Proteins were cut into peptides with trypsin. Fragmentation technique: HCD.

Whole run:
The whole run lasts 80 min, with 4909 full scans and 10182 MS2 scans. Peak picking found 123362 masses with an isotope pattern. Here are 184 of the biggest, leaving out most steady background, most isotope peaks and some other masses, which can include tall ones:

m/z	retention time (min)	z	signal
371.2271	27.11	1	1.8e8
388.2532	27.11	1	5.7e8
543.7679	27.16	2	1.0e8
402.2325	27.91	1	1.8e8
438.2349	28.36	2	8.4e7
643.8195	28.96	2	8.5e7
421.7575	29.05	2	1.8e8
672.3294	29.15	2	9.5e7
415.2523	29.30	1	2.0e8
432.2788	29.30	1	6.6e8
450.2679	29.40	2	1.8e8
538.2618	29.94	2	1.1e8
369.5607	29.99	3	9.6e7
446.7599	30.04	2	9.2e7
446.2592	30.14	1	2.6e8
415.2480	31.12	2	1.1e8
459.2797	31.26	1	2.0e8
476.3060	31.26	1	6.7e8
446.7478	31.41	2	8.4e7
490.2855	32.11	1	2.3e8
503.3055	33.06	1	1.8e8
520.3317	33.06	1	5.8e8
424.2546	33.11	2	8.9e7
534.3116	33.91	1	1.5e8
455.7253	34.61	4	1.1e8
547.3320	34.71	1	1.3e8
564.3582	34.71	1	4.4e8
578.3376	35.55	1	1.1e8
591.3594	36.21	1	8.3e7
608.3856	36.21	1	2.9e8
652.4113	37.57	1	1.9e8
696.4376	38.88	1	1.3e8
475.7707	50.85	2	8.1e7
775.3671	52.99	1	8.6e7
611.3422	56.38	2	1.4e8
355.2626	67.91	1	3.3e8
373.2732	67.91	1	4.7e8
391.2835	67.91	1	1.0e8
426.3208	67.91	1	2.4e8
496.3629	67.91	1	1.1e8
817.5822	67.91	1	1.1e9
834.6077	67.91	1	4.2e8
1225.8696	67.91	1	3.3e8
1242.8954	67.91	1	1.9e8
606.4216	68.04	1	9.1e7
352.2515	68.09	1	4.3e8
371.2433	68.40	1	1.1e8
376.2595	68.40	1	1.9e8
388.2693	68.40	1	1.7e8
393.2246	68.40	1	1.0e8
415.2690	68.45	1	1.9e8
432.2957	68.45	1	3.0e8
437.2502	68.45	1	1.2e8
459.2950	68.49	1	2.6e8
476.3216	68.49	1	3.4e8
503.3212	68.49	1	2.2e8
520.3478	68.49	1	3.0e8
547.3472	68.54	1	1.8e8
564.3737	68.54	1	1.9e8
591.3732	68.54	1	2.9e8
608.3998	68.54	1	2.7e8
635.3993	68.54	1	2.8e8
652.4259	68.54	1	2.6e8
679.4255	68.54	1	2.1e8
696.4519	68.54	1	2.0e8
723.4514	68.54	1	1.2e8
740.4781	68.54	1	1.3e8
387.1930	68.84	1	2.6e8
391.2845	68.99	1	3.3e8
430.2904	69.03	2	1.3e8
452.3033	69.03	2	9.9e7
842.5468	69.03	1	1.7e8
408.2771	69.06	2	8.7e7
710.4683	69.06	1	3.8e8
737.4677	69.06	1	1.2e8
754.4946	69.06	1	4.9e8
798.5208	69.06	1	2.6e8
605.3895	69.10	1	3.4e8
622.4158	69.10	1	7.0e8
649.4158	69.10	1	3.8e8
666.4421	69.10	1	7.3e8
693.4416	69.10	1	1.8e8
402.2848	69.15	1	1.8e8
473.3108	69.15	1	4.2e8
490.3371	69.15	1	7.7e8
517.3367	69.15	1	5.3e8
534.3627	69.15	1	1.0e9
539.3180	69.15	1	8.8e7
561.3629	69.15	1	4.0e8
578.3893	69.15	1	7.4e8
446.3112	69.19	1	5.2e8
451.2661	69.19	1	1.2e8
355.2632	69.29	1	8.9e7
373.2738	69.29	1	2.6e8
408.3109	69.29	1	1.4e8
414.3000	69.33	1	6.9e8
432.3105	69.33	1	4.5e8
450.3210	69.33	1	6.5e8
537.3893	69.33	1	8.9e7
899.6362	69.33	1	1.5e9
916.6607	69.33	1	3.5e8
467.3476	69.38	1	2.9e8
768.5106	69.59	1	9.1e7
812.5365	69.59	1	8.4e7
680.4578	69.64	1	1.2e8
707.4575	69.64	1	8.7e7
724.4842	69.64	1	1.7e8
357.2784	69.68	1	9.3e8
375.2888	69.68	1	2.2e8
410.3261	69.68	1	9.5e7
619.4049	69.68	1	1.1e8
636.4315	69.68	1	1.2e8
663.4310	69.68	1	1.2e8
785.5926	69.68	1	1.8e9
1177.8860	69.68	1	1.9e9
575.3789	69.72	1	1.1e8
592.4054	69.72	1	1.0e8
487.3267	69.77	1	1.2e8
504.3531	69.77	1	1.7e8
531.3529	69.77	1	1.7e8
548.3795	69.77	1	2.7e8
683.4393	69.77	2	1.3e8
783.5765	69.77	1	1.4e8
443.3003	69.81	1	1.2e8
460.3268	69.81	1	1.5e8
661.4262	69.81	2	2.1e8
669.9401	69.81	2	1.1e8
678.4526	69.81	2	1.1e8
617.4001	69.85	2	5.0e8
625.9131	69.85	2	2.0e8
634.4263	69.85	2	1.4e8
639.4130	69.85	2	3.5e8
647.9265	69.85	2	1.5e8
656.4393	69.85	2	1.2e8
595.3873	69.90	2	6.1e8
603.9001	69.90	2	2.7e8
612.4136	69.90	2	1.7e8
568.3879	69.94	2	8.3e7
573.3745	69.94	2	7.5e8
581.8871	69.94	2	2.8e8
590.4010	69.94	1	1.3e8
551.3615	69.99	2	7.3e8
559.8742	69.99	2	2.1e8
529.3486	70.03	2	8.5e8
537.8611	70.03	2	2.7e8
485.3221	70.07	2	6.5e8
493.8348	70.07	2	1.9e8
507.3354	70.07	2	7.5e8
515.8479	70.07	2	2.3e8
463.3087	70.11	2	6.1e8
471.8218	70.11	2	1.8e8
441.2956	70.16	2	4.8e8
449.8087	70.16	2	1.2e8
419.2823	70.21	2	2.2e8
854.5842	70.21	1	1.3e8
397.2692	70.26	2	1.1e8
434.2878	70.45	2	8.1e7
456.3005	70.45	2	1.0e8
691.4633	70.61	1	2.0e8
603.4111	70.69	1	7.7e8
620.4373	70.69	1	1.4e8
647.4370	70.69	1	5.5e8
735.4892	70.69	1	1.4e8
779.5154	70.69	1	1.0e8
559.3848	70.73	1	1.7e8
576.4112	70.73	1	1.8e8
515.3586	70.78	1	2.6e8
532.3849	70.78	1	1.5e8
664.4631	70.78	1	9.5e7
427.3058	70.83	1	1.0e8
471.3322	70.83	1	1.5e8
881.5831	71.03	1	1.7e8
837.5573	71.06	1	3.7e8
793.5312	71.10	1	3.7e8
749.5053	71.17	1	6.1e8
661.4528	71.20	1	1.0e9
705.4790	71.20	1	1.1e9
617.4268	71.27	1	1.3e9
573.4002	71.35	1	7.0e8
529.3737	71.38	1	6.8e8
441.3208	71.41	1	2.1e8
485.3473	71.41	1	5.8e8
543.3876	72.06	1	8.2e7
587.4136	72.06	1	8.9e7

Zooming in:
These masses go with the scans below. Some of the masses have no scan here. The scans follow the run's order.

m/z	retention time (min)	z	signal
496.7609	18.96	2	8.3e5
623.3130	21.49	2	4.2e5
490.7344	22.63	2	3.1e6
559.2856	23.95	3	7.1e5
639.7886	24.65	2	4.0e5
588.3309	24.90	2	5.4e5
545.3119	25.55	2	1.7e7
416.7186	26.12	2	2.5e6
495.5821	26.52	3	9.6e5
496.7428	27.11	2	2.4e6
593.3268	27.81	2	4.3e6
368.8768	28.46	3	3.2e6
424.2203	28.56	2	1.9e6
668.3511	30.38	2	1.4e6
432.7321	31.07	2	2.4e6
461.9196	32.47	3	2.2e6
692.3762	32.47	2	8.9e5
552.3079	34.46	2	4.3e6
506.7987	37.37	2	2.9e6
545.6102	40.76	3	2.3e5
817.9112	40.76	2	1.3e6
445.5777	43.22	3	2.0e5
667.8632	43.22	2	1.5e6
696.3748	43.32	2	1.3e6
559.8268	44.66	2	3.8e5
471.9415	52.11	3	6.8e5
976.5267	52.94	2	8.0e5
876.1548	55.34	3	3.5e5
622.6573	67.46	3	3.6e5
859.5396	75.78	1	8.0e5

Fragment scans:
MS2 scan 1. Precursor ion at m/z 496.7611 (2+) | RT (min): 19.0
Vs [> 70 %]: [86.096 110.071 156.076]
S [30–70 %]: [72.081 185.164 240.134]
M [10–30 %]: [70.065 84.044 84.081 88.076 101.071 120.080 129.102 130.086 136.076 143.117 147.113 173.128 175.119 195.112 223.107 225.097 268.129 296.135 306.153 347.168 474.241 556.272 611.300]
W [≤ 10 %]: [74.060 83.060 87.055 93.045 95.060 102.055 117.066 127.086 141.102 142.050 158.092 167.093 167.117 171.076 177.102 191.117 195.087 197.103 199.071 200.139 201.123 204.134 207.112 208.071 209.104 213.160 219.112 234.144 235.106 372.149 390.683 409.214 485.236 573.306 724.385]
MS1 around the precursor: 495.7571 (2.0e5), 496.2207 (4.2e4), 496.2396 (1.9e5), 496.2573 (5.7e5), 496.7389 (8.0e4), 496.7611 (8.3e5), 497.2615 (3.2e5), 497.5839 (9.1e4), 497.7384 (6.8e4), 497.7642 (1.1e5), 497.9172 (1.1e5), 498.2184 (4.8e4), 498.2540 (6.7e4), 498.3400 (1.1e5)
Assignments: 156.08 y1 +H, 372.15 y3 +SE, 485.24 y4 +I, 556.27 y5 +A, 347.17 y6++ +H, 390.68 y7++ +S, 213.16 b2 +VI, 185.16 a2, 173.13 internal-IS-CO, 197.10 internal-SH-CO, 201.12 internal-IS, 209.10 internal-HA, 225.10 internal-SH, 296.14 internal-SHA, 72.08 immonium V, 84.04 immonium E-H2O, 86.10 immonium L/I, 102.06 immonium E, 110.07 immonium H
Peptide: VISHAISEH
Est. probability: 99%
Other contenders: none found

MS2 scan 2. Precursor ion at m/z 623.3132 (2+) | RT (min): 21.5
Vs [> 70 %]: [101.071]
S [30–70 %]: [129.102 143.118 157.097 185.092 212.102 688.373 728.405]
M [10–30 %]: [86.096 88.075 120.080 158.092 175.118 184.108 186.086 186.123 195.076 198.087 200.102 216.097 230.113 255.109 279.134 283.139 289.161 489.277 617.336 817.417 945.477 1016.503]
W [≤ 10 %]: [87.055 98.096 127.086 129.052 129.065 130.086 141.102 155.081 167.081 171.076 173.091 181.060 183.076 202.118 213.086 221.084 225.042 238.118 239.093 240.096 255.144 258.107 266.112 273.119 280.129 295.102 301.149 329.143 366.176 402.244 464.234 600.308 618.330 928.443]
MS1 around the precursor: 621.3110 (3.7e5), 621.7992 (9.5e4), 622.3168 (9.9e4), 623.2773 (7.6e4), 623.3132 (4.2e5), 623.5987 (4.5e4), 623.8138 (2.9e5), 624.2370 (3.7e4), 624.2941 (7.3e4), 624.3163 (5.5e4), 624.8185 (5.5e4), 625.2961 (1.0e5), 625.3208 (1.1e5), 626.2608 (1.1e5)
Assignments: 175.12 y1 +R, 289.16 y3 +GG, 402.24 y4 +L, 489.28 y5 +S, 617.34 y6 +Q, 688.37 y7 +A, 817.42 y8 +E, 945.48 y9 +Q, 1016.50 y10 +A, 129.07 b1 +(+57.02)-A, 230.11 b2 +T, 301.15 b3 +A, 158.09 y1-NH3, 600.31 y6-NH3, 928.44 y9-NH3, 464.23 y9-H2O++, 212.10 b2-H2O, 283.14 b3-H2O, 101.07 a1, 202.12 a2, 155.08 internal-TA-H2O, 173.09 internal-TA, 198.09 internal-QS-H2O, 200.10 internal-AQ, 216.10 internal-QS, 240.10 internal-QE-H2O, 258.11 internal-QE, 329.14 internal-AQE, 86.10 immonium L/I
Peptide: (+57.02)-ATAQEAQSLGGR
Est. probability: 85%
Other contenders: other (15%)

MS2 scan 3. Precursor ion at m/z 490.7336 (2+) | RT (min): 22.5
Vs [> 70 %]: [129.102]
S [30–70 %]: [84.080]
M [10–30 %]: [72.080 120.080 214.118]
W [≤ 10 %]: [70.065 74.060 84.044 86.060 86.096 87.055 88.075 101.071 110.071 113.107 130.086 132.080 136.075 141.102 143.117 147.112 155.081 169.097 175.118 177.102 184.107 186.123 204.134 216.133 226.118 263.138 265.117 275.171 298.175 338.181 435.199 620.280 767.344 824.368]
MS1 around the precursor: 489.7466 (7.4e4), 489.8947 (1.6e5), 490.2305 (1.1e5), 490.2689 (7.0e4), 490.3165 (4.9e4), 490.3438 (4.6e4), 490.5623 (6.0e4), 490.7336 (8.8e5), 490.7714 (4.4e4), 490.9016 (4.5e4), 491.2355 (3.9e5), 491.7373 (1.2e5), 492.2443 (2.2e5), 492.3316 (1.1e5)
Assignments: 147.11 y1 +K, 204.13 y2 +G, 275.17 y3 +A, 435.20 y4 +C(+57.02), 620.28 y6 +GQ, 767.34 y7 +F, 824.37 y8 +G, 214.12 b2 +(+57.02)-VG, 130.09 y1-NH3, 129.10 a1, 186.12 a2, 72.08 immonium V, 84.04 immonium Q-NH3, 84.08 immonium K-NH3, 101.07 immonium Q, 120.08 immonium F
Peptide: (+57.02)-VGFGQC(+57.02)AGK
Est. probability: 90%
Other contenders: none found

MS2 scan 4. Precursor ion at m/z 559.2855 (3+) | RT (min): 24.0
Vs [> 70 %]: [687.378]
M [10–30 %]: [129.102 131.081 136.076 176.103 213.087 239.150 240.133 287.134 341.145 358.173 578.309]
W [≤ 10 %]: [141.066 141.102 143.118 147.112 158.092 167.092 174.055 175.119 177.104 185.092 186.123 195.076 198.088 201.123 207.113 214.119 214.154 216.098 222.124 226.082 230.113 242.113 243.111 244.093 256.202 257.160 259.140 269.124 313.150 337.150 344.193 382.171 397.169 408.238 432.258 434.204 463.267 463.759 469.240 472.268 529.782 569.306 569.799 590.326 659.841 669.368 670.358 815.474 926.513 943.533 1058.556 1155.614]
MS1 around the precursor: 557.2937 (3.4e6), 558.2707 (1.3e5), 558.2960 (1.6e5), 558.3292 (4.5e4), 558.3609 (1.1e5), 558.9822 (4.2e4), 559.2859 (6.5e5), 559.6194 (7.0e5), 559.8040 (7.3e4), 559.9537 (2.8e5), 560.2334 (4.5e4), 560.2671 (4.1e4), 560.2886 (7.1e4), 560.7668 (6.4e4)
Assignments: 175.12 y1 +R, 432.26 y4 +SGL, 590.33 y6 +GT, 687.38 y7 +P, 344.19 y7++, 815.47 y8 +K, 408.24 y8++, 943.53 y9 +Q, 472.27 y9++, 1058.56 y10 +D, 529.78 y10++, 1155.61 y11 +P, 578.31 y11++, 659.84 y12++ +Y, 287.13 b2 +(+57.02)-TQ, 358.17 b3 +A, 158.09 y1-NH3, 669.37 y7-H2O, 670.36 y7-NH3, 926.51 y9-NH3, 463.27 y9-H2O++, 463.76 y9-NH3++, 569.31 y11-H2O++, 569.80 y11-NH3++, 269.12 b2-H2O, 341.15 b3-NH3, 131.08 a1, 259.14 a2, 185.09 internal-PD-CO, 213.09 internal-PD, 216.10 internal-DQ-CO, 244.09 internal-DQ, 257.16 internal-QK, 469.24 internal-PDQK, 136.08 immonium Y
Peptide: (+57.02)-TQAYPDQKPGTSGLR
Est. probability: 70%
Other contenders: other (30%)

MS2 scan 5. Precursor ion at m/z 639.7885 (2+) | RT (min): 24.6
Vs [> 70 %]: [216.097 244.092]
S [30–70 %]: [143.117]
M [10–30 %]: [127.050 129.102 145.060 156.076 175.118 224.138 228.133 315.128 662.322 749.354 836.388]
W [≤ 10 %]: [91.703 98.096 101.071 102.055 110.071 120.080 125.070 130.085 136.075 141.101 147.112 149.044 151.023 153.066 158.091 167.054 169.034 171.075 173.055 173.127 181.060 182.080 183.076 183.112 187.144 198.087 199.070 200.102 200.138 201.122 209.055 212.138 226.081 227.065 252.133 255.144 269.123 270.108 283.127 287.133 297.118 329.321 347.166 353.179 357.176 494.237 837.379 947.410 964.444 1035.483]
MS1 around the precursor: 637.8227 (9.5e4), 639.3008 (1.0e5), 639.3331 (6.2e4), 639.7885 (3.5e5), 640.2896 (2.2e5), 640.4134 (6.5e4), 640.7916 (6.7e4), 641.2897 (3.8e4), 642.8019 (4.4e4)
Assignments: 175.12 y1 +R, 347.17 y3 +GD, 494.24 y4 +F, 662.32 y6 +PA, 749.35 y7 +S, 836.39 y8 +S, 964.44 y9 +Q, 1035.48 y10 +A, 173.06 b1 +(+57.02)-D, 244.09 b2 +A, 315.13 b3 +A, 158.09 y1-NH3, 947.41 y9-NH3, 226.08 b2-H2O, 297.12 b3-H2O, 145.06 a1, 216.10 a2, 287.13 a3, 200.10 internal-AQ, 101.07 immonium Q, 120.08 immonium F
Peptide: (+57.02)-DAAQSSPAFGDR
Est. probability: 75%
Other contenders: D(+57.02)AAQSSPAFGDR (10%); other (15%)
The fragments leave the site open.

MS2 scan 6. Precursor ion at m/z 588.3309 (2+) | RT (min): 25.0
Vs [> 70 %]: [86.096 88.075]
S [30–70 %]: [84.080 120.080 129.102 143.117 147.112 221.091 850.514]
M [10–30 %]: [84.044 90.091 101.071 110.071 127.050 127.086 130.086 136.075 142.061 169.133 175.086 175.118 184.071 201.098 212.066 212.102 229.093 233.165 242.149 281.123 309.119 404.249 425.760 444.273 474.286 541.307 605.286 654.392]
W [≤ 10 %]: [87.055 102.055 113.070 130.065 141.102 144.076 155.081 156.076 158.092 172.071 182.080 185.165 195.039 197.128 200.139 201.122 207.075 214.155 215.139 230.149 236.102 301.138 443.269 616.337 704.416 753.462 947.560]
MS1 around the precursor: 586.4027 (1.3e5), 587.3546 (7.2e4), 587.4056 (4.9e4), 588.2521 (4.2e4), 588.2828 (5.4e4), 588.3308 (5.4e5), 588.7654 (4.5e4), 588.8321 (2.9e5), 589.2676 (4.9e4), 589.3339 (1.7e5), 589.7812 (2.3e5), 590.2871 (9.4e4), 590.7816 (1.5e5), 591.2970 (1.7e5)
Assignments: 147.11 y1 +K, 404.25 y4 +SGI, 541.31 y5 +H, 654.39 y6 +I, 753.46 y7 +V, 850.51 y8 +P, 425.76 y8++, 947.56 y9 +P, 474.29 y9++, 172.07 b1 +(+57.02)-N, 229.09 b2 +G, 129.10 y1-H2O, 130.09 y1-NH3, 212.07 b2-NH3, 309.12 b3-NH3, 144.08 a1, 201.10 a2, 84.08 immonium K-NH3, 86.10 immonium L/I, 87.06 immonium N, 110.07 immonium H
Peptide: (+57.02)-NGPPVIHSGIK
Est. probability: 80%
Other contenders: other (20%)

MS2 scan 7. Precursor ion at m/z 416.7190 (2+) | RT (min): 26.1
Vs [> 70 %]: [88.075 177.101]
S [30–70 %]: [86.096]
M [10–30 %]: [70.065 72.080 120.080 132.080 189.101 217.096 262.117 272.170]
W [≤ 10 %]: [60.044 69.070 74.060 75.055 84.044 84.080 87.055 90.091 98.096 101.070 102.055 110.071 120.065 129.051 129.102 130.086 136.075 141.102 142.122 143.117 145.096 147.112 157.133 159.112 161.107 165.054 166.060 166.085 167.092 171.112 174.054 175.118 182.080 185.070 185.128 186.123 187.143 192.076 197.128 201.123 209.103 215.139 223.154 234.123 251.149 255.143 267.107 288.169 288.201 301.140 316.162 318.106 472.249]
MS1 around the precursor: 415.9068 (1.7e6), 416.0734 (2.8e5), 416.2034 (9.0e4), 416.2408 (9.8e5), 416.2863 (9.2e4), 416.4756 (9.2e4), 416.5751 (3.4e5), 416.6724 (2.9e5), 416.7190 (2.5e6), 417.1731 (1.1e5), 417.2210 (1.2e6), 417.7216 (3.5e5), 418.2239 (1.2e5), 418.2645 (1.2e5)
Assignments: 175.12 y1 +R, 272.17 y2 +P, 472.25 y4 +AE, 262.12 b2 +(+57.02)-FG, 255.14 y2-NH3, 177.10 a1, 234.12 a2, 70.07 immonium P, 72.08 immonium V, 84.04 immonium E-H2O, 102.06 immonium E, 120.08 immonium F
Peptide: (+57.02)-FGVAEPR
Est. probability: 30%
Other contenders: other (70%)

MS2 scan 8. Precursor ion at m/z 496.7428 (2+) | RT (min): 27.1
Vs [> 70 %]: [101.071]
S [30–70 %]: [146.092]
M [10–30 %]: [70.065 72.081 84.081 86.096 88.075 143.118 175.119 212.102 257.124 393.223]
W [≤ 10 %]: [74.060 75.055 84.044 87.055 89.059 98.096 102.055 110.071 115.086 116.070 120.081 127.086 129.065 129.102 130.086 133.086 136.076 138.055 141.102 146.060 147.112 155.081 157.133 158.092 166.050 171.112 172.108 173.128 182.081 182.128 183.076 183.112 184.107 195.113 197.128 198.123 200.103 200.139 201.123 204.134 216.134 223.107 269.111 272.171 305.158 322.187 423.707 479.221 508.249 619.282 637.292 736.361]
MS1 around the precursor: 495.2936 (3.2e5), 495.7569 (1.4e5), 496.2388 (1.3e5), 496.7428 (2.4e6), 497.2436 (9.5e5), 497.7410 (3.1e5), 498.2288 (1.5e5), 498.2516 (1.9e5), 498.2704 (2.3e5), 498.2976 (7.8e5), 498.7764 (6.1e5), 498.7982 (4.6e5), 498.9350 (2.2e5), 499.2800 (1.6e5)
Assignments: 175.12 y1 +R, 322.19 y2 +F, 393.22 y3 +A, 508.25 y4 +D, 637.29 y5 +E, 736.36 y6 +V, 129.07 b1 +(+57.02)-A, 257.12 b2 +Q, 158.09 y1-NH3, 305.16 y2-NH3, 619.28 y5-H2O, 423.71 y7-H2O++, 101.07 a1, 72.08 immonium V, 84.04 immonium E-H2O, 102.06 immonium E, 120.08 immonium F
Peptide: (+57.02)-AQVEDAFR
Est. probability: 90%
Other contenders: none found

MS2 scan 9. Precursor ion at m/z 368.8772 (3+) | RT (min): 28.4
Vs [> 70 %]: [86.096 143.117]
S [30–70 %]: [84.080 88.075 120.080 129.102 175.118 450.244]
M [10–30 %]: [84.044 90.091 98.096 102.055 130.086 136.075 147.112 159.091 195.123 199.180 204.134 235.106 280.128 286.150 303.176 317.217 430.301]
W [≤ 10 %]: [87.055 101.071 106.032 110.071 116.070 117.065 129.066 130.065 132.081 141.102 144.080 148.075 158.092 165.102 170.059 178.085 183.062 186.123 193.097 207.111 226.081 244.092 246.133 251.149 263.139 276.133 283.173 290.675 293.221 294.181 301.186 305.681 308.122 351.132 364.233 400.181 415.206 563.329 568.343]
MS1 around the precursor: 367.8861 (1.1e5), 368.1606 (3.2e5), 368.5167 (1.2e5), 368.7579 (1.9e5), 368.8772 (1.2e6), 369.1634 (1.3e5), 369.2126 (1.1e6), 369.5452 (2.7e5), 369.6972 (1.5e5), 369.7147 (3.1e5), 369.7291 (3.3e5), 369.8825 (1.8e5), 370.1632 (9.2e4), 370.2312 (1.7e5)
Assignments: 175.12 y1 +R, 303.18 y2 +Q, 450.24 y3 +F, 563.33 y4 +L, 158.09 y1-NH3, 286.15 y2-NH3, 141.10 b2-H2O++, 263.14 b4-NH3++, 143.12 a1, 226.08 internal-NE-H2O, 244.09 internal-NE, 276.13 internal-FQ, 84.04 immonium E-H2O, 84.08 immonium K-NH3, 86.10 immonium L/I, 87.06 immonium N, 101.07 immonium Q, 102.06 immonium E, 120.08 immonium F
Peptide: (+57.02)-LKNELFQR
Est. probability: 45%
Other contenders: other (55%)

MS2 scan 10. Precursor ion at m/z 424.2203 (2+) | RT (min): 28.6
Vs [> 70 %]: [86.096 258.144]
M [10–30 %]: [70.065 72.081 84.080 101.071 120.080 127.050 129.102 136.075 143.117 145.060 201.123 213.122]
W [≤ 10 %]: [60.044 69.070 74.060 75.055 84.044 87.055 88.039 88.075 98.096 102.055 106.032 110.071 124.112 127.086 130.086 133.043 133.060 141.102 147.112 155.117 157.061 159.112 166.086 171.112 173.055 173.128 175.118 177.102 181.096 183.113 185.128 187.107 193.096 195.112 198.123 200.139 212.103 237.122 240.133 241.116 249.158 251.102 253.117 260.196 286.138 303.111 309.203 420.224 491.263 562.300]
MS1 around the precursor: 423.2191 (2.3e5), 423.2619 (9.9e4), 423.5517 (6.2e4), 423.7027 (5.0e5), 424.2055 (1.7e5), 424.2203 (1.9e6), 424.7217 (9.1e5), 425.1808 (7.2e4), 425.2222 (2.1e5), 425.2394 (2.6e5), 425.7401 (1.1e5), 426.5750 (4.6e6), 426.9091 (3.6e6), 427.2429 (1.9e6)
Assignments: 147.11 y1 +K, 260.20 y2 +I, 420.22 y3 +C(+57.02), 491.26 y4 +A, 562.30 y5 +A, 173.06 b1 +(+57.02)-D, 286.14 b2 +L, 129.10 y1-H2O, 130.09 y1-NH3, 145.06 a1, 258.14 a2, 185.13 internal-LA, 303.11 internal-AAC(+57.02), 84.08 immonium K-NH3, 86.10 immonium L/I, 88.04 immonium D, 133.04 immonium C(cam)
Peptide: (+57.02)-DLAAC(+57.02)IK
Est. probability: 75%
Other contenders: other (25%)

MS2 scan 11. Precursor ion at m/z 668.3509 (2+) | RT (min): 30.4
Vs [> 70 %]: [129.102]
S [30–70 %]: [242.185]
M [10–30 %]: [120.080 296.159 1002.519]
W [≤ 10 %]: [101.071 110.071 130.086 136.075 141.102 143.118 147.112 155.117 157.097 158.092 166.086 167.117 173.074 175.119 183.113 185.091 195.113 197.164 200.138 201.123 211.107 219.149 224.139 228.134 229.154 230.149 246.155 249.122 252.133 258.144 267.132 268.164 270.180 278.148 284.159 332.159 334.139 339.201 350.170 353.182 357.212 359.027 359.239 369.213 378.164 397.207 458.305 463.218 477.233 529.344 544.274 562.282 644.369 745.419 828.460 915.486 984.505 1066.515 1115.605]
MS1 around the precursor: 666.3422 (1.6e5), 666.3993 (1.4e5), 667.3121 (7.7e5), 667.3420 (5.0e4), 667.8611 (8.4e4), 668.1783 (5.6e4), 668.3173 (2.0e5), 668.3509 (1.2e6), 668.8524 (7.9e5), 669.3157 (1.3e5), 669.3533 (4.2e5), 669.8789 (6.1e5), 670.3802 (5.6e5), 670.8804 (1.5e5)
Assignments: 175.12 y1 +R, 246.16 y2 +A, 359.24 y3 +L, 458.31 y4 +V, 529.34 y5 +A, 644.37 y6 +D, 745.42 y7 +T, 1066.52 y10 +SSM(+15.99), 157.10 b1 +(+57.02)-V, 270.18 b2 +L, 357.21 b3 +S, 158.09 y1-NH3, 828.46 y8-CH4SO, 915.49 y9-CH4SO, 1002.52 y10-CH4SO, 1115.61 y11-CH4SO, 339.20 b3-H2O, 129.10 a1, 242.19 a2, 183.11 internal-LS-H2O, 201.12 internal-LS
Peptide: (+57.02)-VLSSM(+15.99)TDAVLAR
Est. probability: 90%
Other contenders: none found

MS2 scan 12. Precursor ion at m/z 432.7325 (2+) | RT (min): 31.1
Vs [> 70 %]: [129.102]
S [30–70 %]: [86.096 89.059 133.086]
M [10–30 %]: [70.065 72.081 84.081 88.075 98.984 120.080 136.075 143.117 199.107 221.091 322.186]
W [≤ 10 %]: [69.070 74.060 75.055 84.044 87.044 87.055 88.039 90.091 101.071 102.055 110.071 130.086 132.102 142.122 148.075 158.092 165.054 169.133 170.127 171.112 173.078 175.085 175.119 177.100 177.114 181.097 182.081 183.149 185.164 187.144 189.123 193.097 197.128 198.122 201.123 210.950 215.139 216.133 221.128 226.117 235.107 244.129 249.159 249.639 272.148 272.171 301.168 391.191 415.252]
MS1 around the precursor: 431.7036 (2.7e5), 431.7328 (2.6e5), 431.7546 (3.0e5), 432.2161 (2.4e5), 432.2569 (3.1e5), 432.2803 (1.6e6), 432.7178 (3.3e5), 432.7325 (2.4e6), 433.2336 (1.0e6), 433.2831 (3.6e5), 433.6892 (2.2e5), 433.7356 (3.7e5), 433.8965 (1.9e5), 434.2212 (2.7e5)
Assignments: nothing assigned
Peptide: no reliable match

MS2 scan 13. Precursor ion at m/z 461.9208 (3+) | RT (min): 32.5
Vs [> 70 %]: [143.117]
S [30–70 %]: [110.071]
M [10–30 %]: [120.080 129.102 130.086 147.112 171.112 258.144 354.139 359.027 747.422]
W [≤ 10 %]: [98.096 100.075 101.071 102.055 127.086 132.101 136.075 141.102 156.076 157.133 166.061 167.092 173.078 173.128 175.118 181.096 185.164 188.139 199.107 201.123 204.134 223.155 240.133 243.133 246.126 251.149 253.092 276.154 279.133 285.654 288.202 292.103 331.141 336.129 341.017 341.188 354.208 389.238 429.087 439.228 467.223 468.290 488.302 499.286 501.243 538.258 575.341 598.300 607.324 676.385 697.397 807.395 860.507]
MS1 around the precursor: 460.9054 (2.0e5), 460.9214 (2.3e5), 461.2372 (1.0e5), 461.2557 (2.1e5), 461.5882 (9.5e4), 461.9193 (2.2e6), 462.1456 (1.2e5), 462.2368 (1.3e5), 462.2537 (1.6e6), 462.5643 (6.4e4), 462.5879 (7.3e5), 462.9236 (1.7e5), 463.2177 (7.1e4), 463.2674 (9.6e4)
Assignments: 147.11 y1 +K, 276.15 y2 +E, 389.24 y3 +L, 488.30 y4 +V, 575.34 y5 +S, 676.39 y6 +T, 747.42 y7 +A, 860.51 y8 +L, 499.29 y9++ +H, 607.32 y11++ +TD, 171.11 b2 +AV, 129.10 y1-H2O, 130.09 y1-NH3, 258.14 y2-H2O, 143.12 a2, 173.13 internal-VT-CO, 201.12 internal-VT, 223.16 internal-HL-CO, 243.13 internal-LE, 251.15 internal-HL, 253.09 internal-DH, 336.13 internal-TDH-H2O, 354.14 internal-TDH, 467.22 internal-TDHL, 102.06 immonium E, 110.07 immonium H
Peptide: AVTDHLATSVLEK
Est. probability: 99%
Other contenders: none found

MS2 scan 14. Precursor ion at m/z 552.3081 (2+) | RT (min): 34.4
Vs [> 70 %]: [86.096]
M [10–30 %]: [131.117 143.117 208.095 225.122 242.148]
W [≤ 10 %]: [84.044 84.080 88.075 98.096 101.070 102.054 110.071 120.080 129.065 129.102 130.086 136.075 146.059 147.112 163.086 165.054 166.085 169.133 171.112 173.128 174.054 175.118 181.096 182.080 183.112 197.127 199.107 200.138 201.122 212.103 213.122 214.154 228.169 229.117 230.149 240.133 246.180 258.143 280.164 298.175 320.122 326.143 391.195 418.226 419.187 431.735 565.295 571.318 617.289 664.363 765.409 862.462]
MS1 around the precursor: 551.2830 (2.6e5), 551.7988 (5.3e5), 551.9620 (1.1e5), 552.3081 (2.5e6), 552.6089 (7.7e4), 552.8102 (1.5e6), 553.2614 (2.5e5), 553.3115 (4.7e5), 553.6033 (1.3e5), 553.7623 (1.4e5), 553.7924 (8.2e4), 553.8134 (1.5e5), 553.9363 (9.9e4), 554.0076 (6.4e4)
Assignments: 147.11 y1 +K, 246.18 y2 +V, 418.23 y4 +GD, 565.30 y5 +F, 664.36 y6 +V, 765.41 y7 +T, 862.46 y8 +P, 431.74 y8++, 242.15 b2 +IQ, 129.10 y1-H2O, 130.09 y1-NH3, 228.17 y2-H2O, 225.12 b2-NH3, 214.15 a2, 171.11 internal-PT-CO, 173.13 internal-TV-CO, 181.10 internal-PT-H2O, 183.11 internal-TV-H2O, 199.11 internal-PT, 201.12 internal-TV, 280.16 internal-PTV-H2O, 298.18 internal-PTV, 320.12 internal-FGD, 419.19 internal-VFGD, 617.29 internal-PTVFGD, 84.04 immonium Q-NH3, 84.08 immonium K-NH3, 86.10 immonium L/I, 101.07 immonium Q, 120.08 immonium F
Peptide: IQPTVFGDVK
Est. probability: 99%
Other contenders: none found

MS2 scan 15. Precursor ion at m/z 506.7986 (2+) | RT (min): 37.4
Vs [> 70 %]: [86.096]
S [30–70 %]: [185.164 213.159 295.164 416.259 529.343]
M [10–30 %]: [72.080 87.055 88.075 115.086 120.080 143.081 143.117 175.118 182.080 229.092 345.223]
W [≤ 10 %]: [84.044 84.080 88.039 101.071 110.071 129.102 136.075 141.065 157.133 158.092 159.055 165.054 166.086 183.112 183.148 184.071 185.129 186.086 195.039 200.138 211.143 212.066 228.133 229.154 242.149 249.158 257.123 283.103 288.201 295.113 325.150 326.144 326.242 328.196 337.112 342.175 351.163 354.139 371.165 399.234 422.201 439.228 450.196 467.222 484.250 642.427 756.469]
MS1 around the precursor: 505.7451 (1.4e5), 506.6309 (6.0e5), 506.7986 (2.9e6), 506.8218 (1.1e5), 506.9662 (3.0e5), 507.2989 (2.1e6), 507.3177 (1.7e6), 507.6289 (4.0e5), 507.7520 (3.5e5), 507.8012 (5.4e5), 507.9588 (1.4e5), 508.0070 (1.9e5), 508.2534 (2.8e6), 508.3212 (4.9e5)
Assignments: 175.12 y1 +R, 288.20 y2 +L, 345.22 y3 +G, 416.26 y4 +A, 529.34 y5 +L, 642.43 y6 +L, 756.47 y7 +N, 143.08 b2 +AA, 257.12 b3 +N, 371.17 b4 +N, 484.25 b5 +L, 158.09 y1-NH3, 328.20 y3-NH3, 399.23 y4-NH3, 354.14 b4-NH3, 467.22 b5-NH3, 115.09 a2, 157.13 internal-LA-CO, 185.13 internal-LA, 186.09 internal-AN, 200.14 internal-NL-CO, 228.13 internal-NL, 229.09 internal-NN, 242.15 internal-LAG, 342.18 internal-NNL, 86.10 immonium L/I, 87.06 immonium N
Peptide: AANNLLAGLR
Est. probability: 99%
Other contenders: none found

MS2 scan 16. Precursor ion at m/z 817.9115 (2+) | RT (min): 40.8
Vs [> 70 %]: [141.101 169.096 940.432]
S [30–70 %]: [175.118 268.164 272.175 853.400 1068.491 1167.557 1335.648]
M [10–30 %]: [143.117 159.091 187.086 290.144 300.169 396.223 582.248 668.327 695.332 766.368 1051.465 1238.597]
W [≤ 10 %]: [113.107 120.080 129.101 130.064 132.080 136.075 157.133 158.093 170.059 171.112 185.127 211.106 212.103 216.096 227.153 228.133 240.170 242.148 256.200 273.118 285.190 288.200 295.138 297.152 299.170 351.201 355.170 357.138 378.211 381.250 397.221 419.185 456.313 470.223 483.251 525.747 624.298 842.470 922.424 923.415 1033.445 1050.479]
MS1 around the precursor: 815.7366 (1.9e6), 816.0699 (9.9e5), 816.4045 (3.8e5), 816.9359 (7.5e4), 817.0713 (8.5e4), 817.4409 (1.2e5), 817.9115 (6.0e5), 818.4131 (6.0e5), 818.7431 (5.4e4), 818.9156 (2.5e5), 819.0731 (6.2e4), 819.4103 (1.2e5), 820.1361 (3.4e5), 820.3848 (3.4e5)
Assignments: 175.12 y1 +R, 290.14 y2 +D, 419.19 y3 +E, 582.25 y4 +Y, 695.33 y5 +L, 766.37 y6 +A, 853.40 y7 +S, 940.43 y8 +S, 1068.49 y9 +Q, 1167.56 y10 +V, 1238.60 y11 +A, 1335.65 y12 +P, 668.33 y12++, 300.17 b2 +IW, 397.22 b3 +P, 158.09 y1-NH3, 273.12 y2-NH3, 922.42 y8-H2O, 1050.48 y9-H2O, 1051.47 y9-NH3, 525.75 y9-H2O++, 272.18 a2, 141.10 internal-PA-CO, 143.12 internal-AV-CO, 157.13 internal-AL-CO, 169.10 internal-PA, 171.11 internal-AV, 185.13 internal-AL, 216.10 internal-QS, 228.13 internal-VQ, 268.16 internal-PAV, 299.17 internal-AVQ, 396.22 internal-PAVQ, 483.25 internal-PAVQS, 136.08 immonium Y, 159.09 immonium W
Peptide: IWPAVQSSALYEDR
Est. probability: 99%
Other contenders: none found

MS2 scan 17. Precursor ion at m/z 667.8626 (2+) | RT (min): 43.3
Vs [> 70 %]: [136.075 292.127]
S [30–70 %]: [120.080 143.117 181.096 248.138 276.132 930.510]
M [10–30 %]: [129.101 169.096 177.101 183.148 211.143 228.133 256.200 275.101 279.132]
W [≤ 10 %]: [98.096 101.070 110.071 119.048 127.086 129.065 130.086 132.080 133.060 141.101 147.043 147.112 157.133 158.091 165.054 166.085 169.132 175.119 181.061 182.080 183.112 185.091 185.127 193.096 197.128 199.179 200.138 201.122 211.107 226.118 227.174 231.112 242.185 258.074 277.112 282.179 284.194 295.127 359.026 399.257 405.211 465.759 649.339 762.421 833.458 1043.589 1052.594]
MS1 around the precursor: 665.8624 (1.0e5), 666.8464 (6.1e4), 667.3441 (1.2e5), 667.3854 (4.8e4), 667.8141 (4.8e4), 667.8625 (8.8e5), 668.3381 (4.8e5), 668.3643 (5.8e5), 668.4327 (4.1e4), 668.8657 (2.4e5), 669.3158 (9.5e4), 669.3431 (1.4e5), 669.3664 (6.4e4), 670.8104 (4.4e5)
Assignments: 175.12 y1 +R, 649.34 y6, 762.42 y7 +L, 833.46 y8 +A, 930.51 y9 +P, 465.76 y9++, 1043.59 y10 +I, 292.13 b2 +YQ, 405.21 b3 +I, 158.09 y1-NH3, 275.10 b2-NH3, 276.13 internal-AGF, 282.18 internal-IPA, 101.07 immonium Q, 120.08 immonium F, 136.08 immonium Y
Peptide: YQIPALAQAGFR
Est. probability: 99%
Other contenders: none found

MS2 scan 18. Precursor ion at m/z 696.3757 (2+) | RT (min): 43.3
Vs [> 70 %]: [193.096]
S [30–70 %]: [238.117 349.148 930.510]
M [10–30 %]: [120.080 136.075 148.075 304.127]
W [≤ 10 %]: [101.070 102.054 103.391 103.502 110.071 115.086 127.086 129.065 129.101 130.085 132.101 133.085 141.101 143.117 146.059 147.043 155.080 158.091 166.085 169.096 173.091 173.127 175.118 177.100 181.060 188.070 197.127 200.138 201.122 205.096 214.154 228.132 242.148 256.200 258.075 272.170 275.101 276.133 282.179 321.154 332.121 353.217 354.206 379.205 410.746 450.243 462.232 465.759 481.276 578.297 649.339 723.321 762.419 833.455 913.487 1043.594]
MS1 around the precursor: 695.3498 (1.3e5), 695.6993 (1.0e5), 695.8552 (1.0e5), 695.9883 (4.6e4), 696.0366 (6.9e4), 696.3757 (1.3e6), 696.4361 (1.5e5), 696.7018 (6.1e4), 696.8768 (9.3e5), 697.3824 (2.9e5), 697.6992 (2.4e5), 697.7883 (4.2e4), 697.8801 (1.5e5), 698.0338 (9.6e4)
Against scan 17, this peptide measures about 57.03 Da heavier. Recurring here: that scan's y1, y6, y7, y8, y9, y9++ and y10. Moved by the same mass: scan 17's b2 to 349.15, b3 to 462.23.
Assignments: 175.12 y1 +R, 379.21 y3 +GF, 450.24 y4 +A, 578.30 y5 +Q, 649.34 y6 +A, 762.42 y7 +L, 833.46 y8 +A, 930.51 y9 +P, 465.76 y9++, 1043.59 y10 +I, 349.15 b2 +(+57.02)-YQ, 462.23 b3 +I, 158.09 y1-NH3, 913.49 y9-NH3, 332.12 b2-NH3, 193.10 a1, 321.15 a2, 129.07 internal-AG, 141.10 internal-PA-CO, 169.10 internal-PA, 177.10 internal-GF-CO, 205.10 internal-GF, 214.15 internal-QI-CO, 242.15 internal-QI, 276.13 internal-AGF, 282.18 internal-IPA, 353.22 internal-PALA, 481.28 internal-PALAQ, 101.07 immonium Q, 120.08 immonium F, 136.08 immonium Y
Peptide: (+57.02)-YQIPALAQAGFR
Est. probability: 70%
Other contenders: other (30%)

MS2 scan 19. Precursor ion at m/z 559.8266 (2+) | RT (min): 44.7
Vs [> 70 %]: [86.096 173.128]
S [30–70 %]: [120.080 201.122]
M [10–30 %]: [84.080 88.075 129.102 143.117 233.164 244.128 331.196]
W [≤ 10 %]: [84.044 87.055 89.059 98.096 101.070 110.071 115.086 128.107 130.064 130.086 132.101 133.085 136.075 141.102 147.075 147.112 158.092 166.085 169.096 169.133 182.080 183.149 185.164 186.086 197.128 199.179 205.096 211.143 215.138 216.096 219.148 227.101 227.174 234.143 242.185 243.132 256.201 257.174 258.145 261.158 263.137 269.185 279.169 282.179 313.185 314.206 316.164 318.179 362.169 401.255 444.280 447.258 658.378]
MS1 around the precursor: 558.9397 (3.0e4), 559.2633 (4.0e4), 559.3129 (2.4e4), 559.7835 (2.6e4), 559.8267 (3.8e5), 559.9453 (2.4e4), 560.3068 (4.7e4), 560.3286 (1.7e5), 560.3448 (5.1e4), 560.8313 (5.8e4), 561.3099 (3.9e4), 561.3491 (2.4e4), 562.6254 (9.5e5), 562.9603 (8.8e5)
Assignments: 147.11 y1 +K, 234.14 y2 +S, 331.20 y3 +P, 444.28 y4 +I, 658.38 y6 +VD, 201.12 b2 +SL, 314.21 b3 +L, 129.10 y1-H2O, 130.09 y1-NH3, 313.19 y3-H2O, 173.13 a2, 183.15 internal-IP-CO, 199.18 internal-LL-CO, 211.14 internal-IP, 227.17 internal-LL, 233.16 internal-LF-CO, 261.16 internal-LF, 362.17 internal-FVD, 84.08 immonium K-NH3, 86.10 immonium L/I, 120.08 immonium F
Peptide: SLLFVDIPSK
Est. probability: 99%
Other contenders: none found

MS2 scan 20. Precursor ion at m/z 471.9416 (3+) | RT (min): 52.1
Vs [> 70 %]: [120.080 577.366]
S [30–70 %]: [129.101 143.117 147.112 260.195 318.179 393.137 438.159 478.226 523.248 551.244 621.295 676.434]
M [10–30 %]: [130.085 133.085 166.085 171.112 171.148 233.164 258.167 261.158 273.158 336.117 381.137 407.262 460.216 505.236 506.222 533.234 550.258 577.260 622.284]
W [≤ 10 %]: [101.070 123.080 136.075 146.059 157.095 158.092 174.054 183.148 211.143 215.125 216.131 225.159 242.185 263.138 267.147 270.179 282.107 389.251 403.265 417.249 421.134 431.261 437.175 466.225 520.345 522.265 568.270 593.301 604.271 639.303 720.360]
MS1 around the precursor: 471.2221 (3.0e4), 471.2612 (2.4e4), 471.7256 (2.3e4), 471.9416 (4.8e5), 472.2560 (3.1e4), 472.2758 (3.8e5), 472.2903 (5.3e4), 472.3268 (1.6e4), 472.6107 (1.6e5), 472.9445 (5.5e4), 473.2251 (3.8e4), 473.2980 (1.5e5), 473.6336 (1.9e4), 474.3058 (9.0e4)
Assignments: 147.11 y1 +K, 260.20 y2 +L, 407.26 y3 +F, 520.35 y4 +I, 577.37 y5 +G, 676.43 y6 +V, 568.27 b5, 639.30 b6 +A, 129.10 y1-H2O, 130.09 y1-NH3, 242.19 y2-H2O, 389.25 y3-H2O, 381.14 b3-NH3, 437.18 b4-H2O, 438.16 b4-NH3, 550.26 b5-H2O, 551.24 b5-NH3, 621.30 b6-H2O, 622.28 b6-NH3, 720.36 b7-H2O, 101.07 a1, 143.12 internal-GI-CO, 157.10 internal-VG, 171.11 internal-GI, 233.16 internal-IF-CO, 261.16 internal-IF, 270.18 internal-AVV, 318.18 internal-GIF, 417.25 internal-VGIF, 431.26 internal-GIFL, 120.08 immonium F
Peptide: QPD(+57.02)GIAVVGIFLK
Est. probability: 25%
Other contenders: (+57.02)-QPDGIAVVGIFLK (15%); other (60%)
The fragments leave the site open.

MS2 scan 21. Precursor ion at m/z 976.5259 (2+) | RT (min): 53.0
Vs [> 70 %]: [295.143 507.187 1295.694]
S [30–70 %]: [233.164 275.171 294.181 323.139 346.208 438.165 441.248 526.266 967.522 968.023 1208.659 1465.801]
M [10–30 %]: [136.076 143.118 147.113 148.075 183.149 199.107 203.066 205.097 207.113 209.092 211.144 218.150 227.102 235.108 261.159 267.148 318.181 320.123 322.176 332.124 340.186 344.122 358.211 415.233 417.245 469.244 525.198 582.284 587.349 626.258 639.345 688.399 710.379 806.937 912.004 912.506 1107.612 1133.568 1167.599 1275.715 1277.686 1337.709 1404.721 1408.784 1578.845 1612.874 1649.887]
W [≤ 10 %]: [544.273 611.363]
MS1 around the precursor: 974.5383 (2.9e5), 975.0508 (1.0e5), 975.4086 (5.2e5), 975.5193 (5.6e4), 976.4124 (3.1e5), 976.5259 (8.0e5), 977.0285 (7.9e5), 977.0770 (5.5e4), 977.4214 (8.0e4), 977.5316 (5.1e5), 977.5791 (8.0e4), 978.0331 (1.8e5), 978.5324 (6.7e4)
Assignments: nothing assigned
Peptide: unidentified

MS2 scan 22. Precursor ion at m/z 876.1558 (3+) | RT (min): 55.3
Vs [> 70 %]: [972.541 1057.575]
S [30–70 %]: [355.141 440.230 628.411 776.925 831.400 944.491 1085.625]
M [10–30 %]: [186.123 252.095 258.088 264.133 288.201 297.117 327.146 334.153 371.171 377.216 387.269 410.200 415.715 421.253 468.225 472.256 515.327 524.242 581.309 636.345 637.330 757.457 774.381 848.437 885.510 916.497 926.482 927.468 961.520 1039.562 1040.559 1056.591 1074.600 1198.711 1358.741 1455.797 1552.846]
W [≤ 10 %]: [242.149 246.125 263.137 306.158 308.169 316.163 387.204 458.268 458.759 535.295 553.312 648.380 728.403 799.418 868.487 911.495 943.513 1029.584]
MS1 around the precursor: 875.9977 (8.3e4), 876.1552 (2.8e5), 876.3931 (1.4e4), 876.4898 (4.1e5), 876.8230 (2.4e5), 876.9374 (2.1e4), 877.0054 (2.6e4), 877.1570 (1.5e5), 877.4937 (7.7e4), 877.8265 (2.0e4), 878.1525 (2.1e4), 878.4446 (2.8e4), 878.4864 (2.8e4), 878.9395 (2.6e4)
Assignments: nothing assigned
Peptide: none found

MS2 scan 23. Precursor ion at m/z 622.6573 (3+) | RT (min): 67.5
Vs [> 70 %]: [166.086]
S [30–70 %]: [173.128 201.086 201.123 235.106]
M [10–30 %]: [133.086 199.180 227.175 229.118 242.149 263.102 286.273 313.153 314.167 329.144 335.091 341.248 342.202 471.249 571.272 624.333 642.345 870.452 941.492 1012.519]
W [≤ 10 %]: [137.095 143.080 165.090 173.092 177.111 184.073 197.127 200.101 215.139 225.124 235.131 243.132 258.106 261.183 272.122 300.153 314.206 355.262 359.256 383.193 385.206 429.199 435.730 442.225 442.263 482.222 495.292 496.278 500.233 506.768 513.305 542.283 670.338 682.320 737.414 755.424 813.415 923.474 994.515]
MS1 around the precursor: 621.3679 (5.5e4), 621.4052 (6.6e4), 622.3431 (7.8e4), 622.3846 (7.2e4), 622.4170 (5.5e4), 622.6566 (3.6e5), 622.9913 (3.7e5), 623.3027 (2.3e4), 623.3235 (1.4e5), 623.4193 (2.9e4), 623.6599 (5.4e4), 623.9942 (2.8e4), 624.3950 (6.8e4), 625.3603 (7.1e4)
Assignments: 166.09 y1 +F, 313.15 y2 +F, 201.12 b2 +TV, 314.21 b3 +I, 442.26 b4 +Q, 513.31 b5 +A, 642.35 b6 +E, 755.42 b7 +I, 870.45 b8 +D, 941.49 b9 +A, 1012.52 b10 +A, 495.29 b5-H2O, 496.28 b5-NH3, 624.33 b6-H2O, 737.41 b7-H2O, 923.47 b9-H2O, 994.52 b10-H2O, 173.13 a2, 143.08 internal-AA, 173.09 internal-AE-CO, 199.18 internal-LI-CO, 200.10 internal-QA, 201.09 internal-AE, 215.14 internal-EI-CO, 225.12 internal-EI-H2O, 227.18 internal-LI, 229.12 internal-ID, 235.11 internal-DF-CO, 242.15 internal-IQ, 243.13 internal-EI, 258.11 internal-DAA, 263.10 internal-DF, 272.12 internal-AAE, 300.15 internal-IDA, 314.17 internal-AEI, 329.14 internal-QAE, 342.20 internal-LID, 385.21 internal-AAEL, 429.20 internal-AEID, 442.23 internal-IQAE
Peptide: TVIQAEIDAAAELIDFF
Est. probability: 99%
Other contenders: none found

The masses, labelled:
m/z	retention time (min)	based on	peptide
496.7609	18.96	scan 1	VISHAISEH
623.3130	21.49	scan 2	(+57.02)-ATAQEAQSLGGR
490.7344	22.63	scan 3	(+57.02)-VGFGQC(+57.02)AGK
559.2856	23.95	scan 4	(+57.02)-TQAYPDQKPGTSGLR (uncertain)
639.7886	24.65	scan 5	(+57.02)-DAAQSSPAFGDR (site uncertain)
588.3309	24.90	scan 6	(+57.02)-NGPPVIHSGIK (uncertain)
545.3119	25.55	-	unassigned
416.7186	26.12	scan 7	(+57.02)-FGVAEPR (only a guess)
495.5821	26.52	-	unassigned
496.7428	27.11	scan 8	(+57.02)-AQVEDAFR
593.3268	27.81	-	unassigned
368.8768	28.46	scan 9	(+57.02)-LKNELFQR (only a guess)
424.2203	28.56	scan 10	(+57.02)-DLAAC(+57.02)IK (uncertain)
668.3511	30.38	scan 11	(+57.02)-VLSSM(+15.99)TDAVLAR
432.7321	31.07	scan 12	unassigned
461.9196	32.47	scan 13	AVTDHLATSVLEK
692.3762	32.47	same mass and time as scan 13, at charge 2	AVTDHLATSVLEK
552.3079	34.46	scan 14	IQPTVFGDVK
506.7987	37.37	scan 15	AANNLLAGLR
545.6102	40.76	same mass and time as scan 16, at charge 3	IWPAVQSSALYEDR
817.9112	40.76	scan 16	IWPAVQSSALYEDR
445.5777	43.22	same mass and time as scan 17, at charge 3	YQIPALAQAGFR
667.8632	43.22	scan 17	YQIPALAQAGFR
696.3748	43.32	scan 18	(+57.02)-YQIPALAQAGFR (uncertain)
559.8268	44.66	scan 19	SLLFVDIPSK
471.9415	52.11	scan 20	QPD(+57.02)GIAVVGIFLK (only a guess)
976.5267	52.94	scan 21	unassigned
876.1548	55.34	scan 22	unassigned
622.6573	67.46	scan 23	TVIQAEIDAAAELIDFF
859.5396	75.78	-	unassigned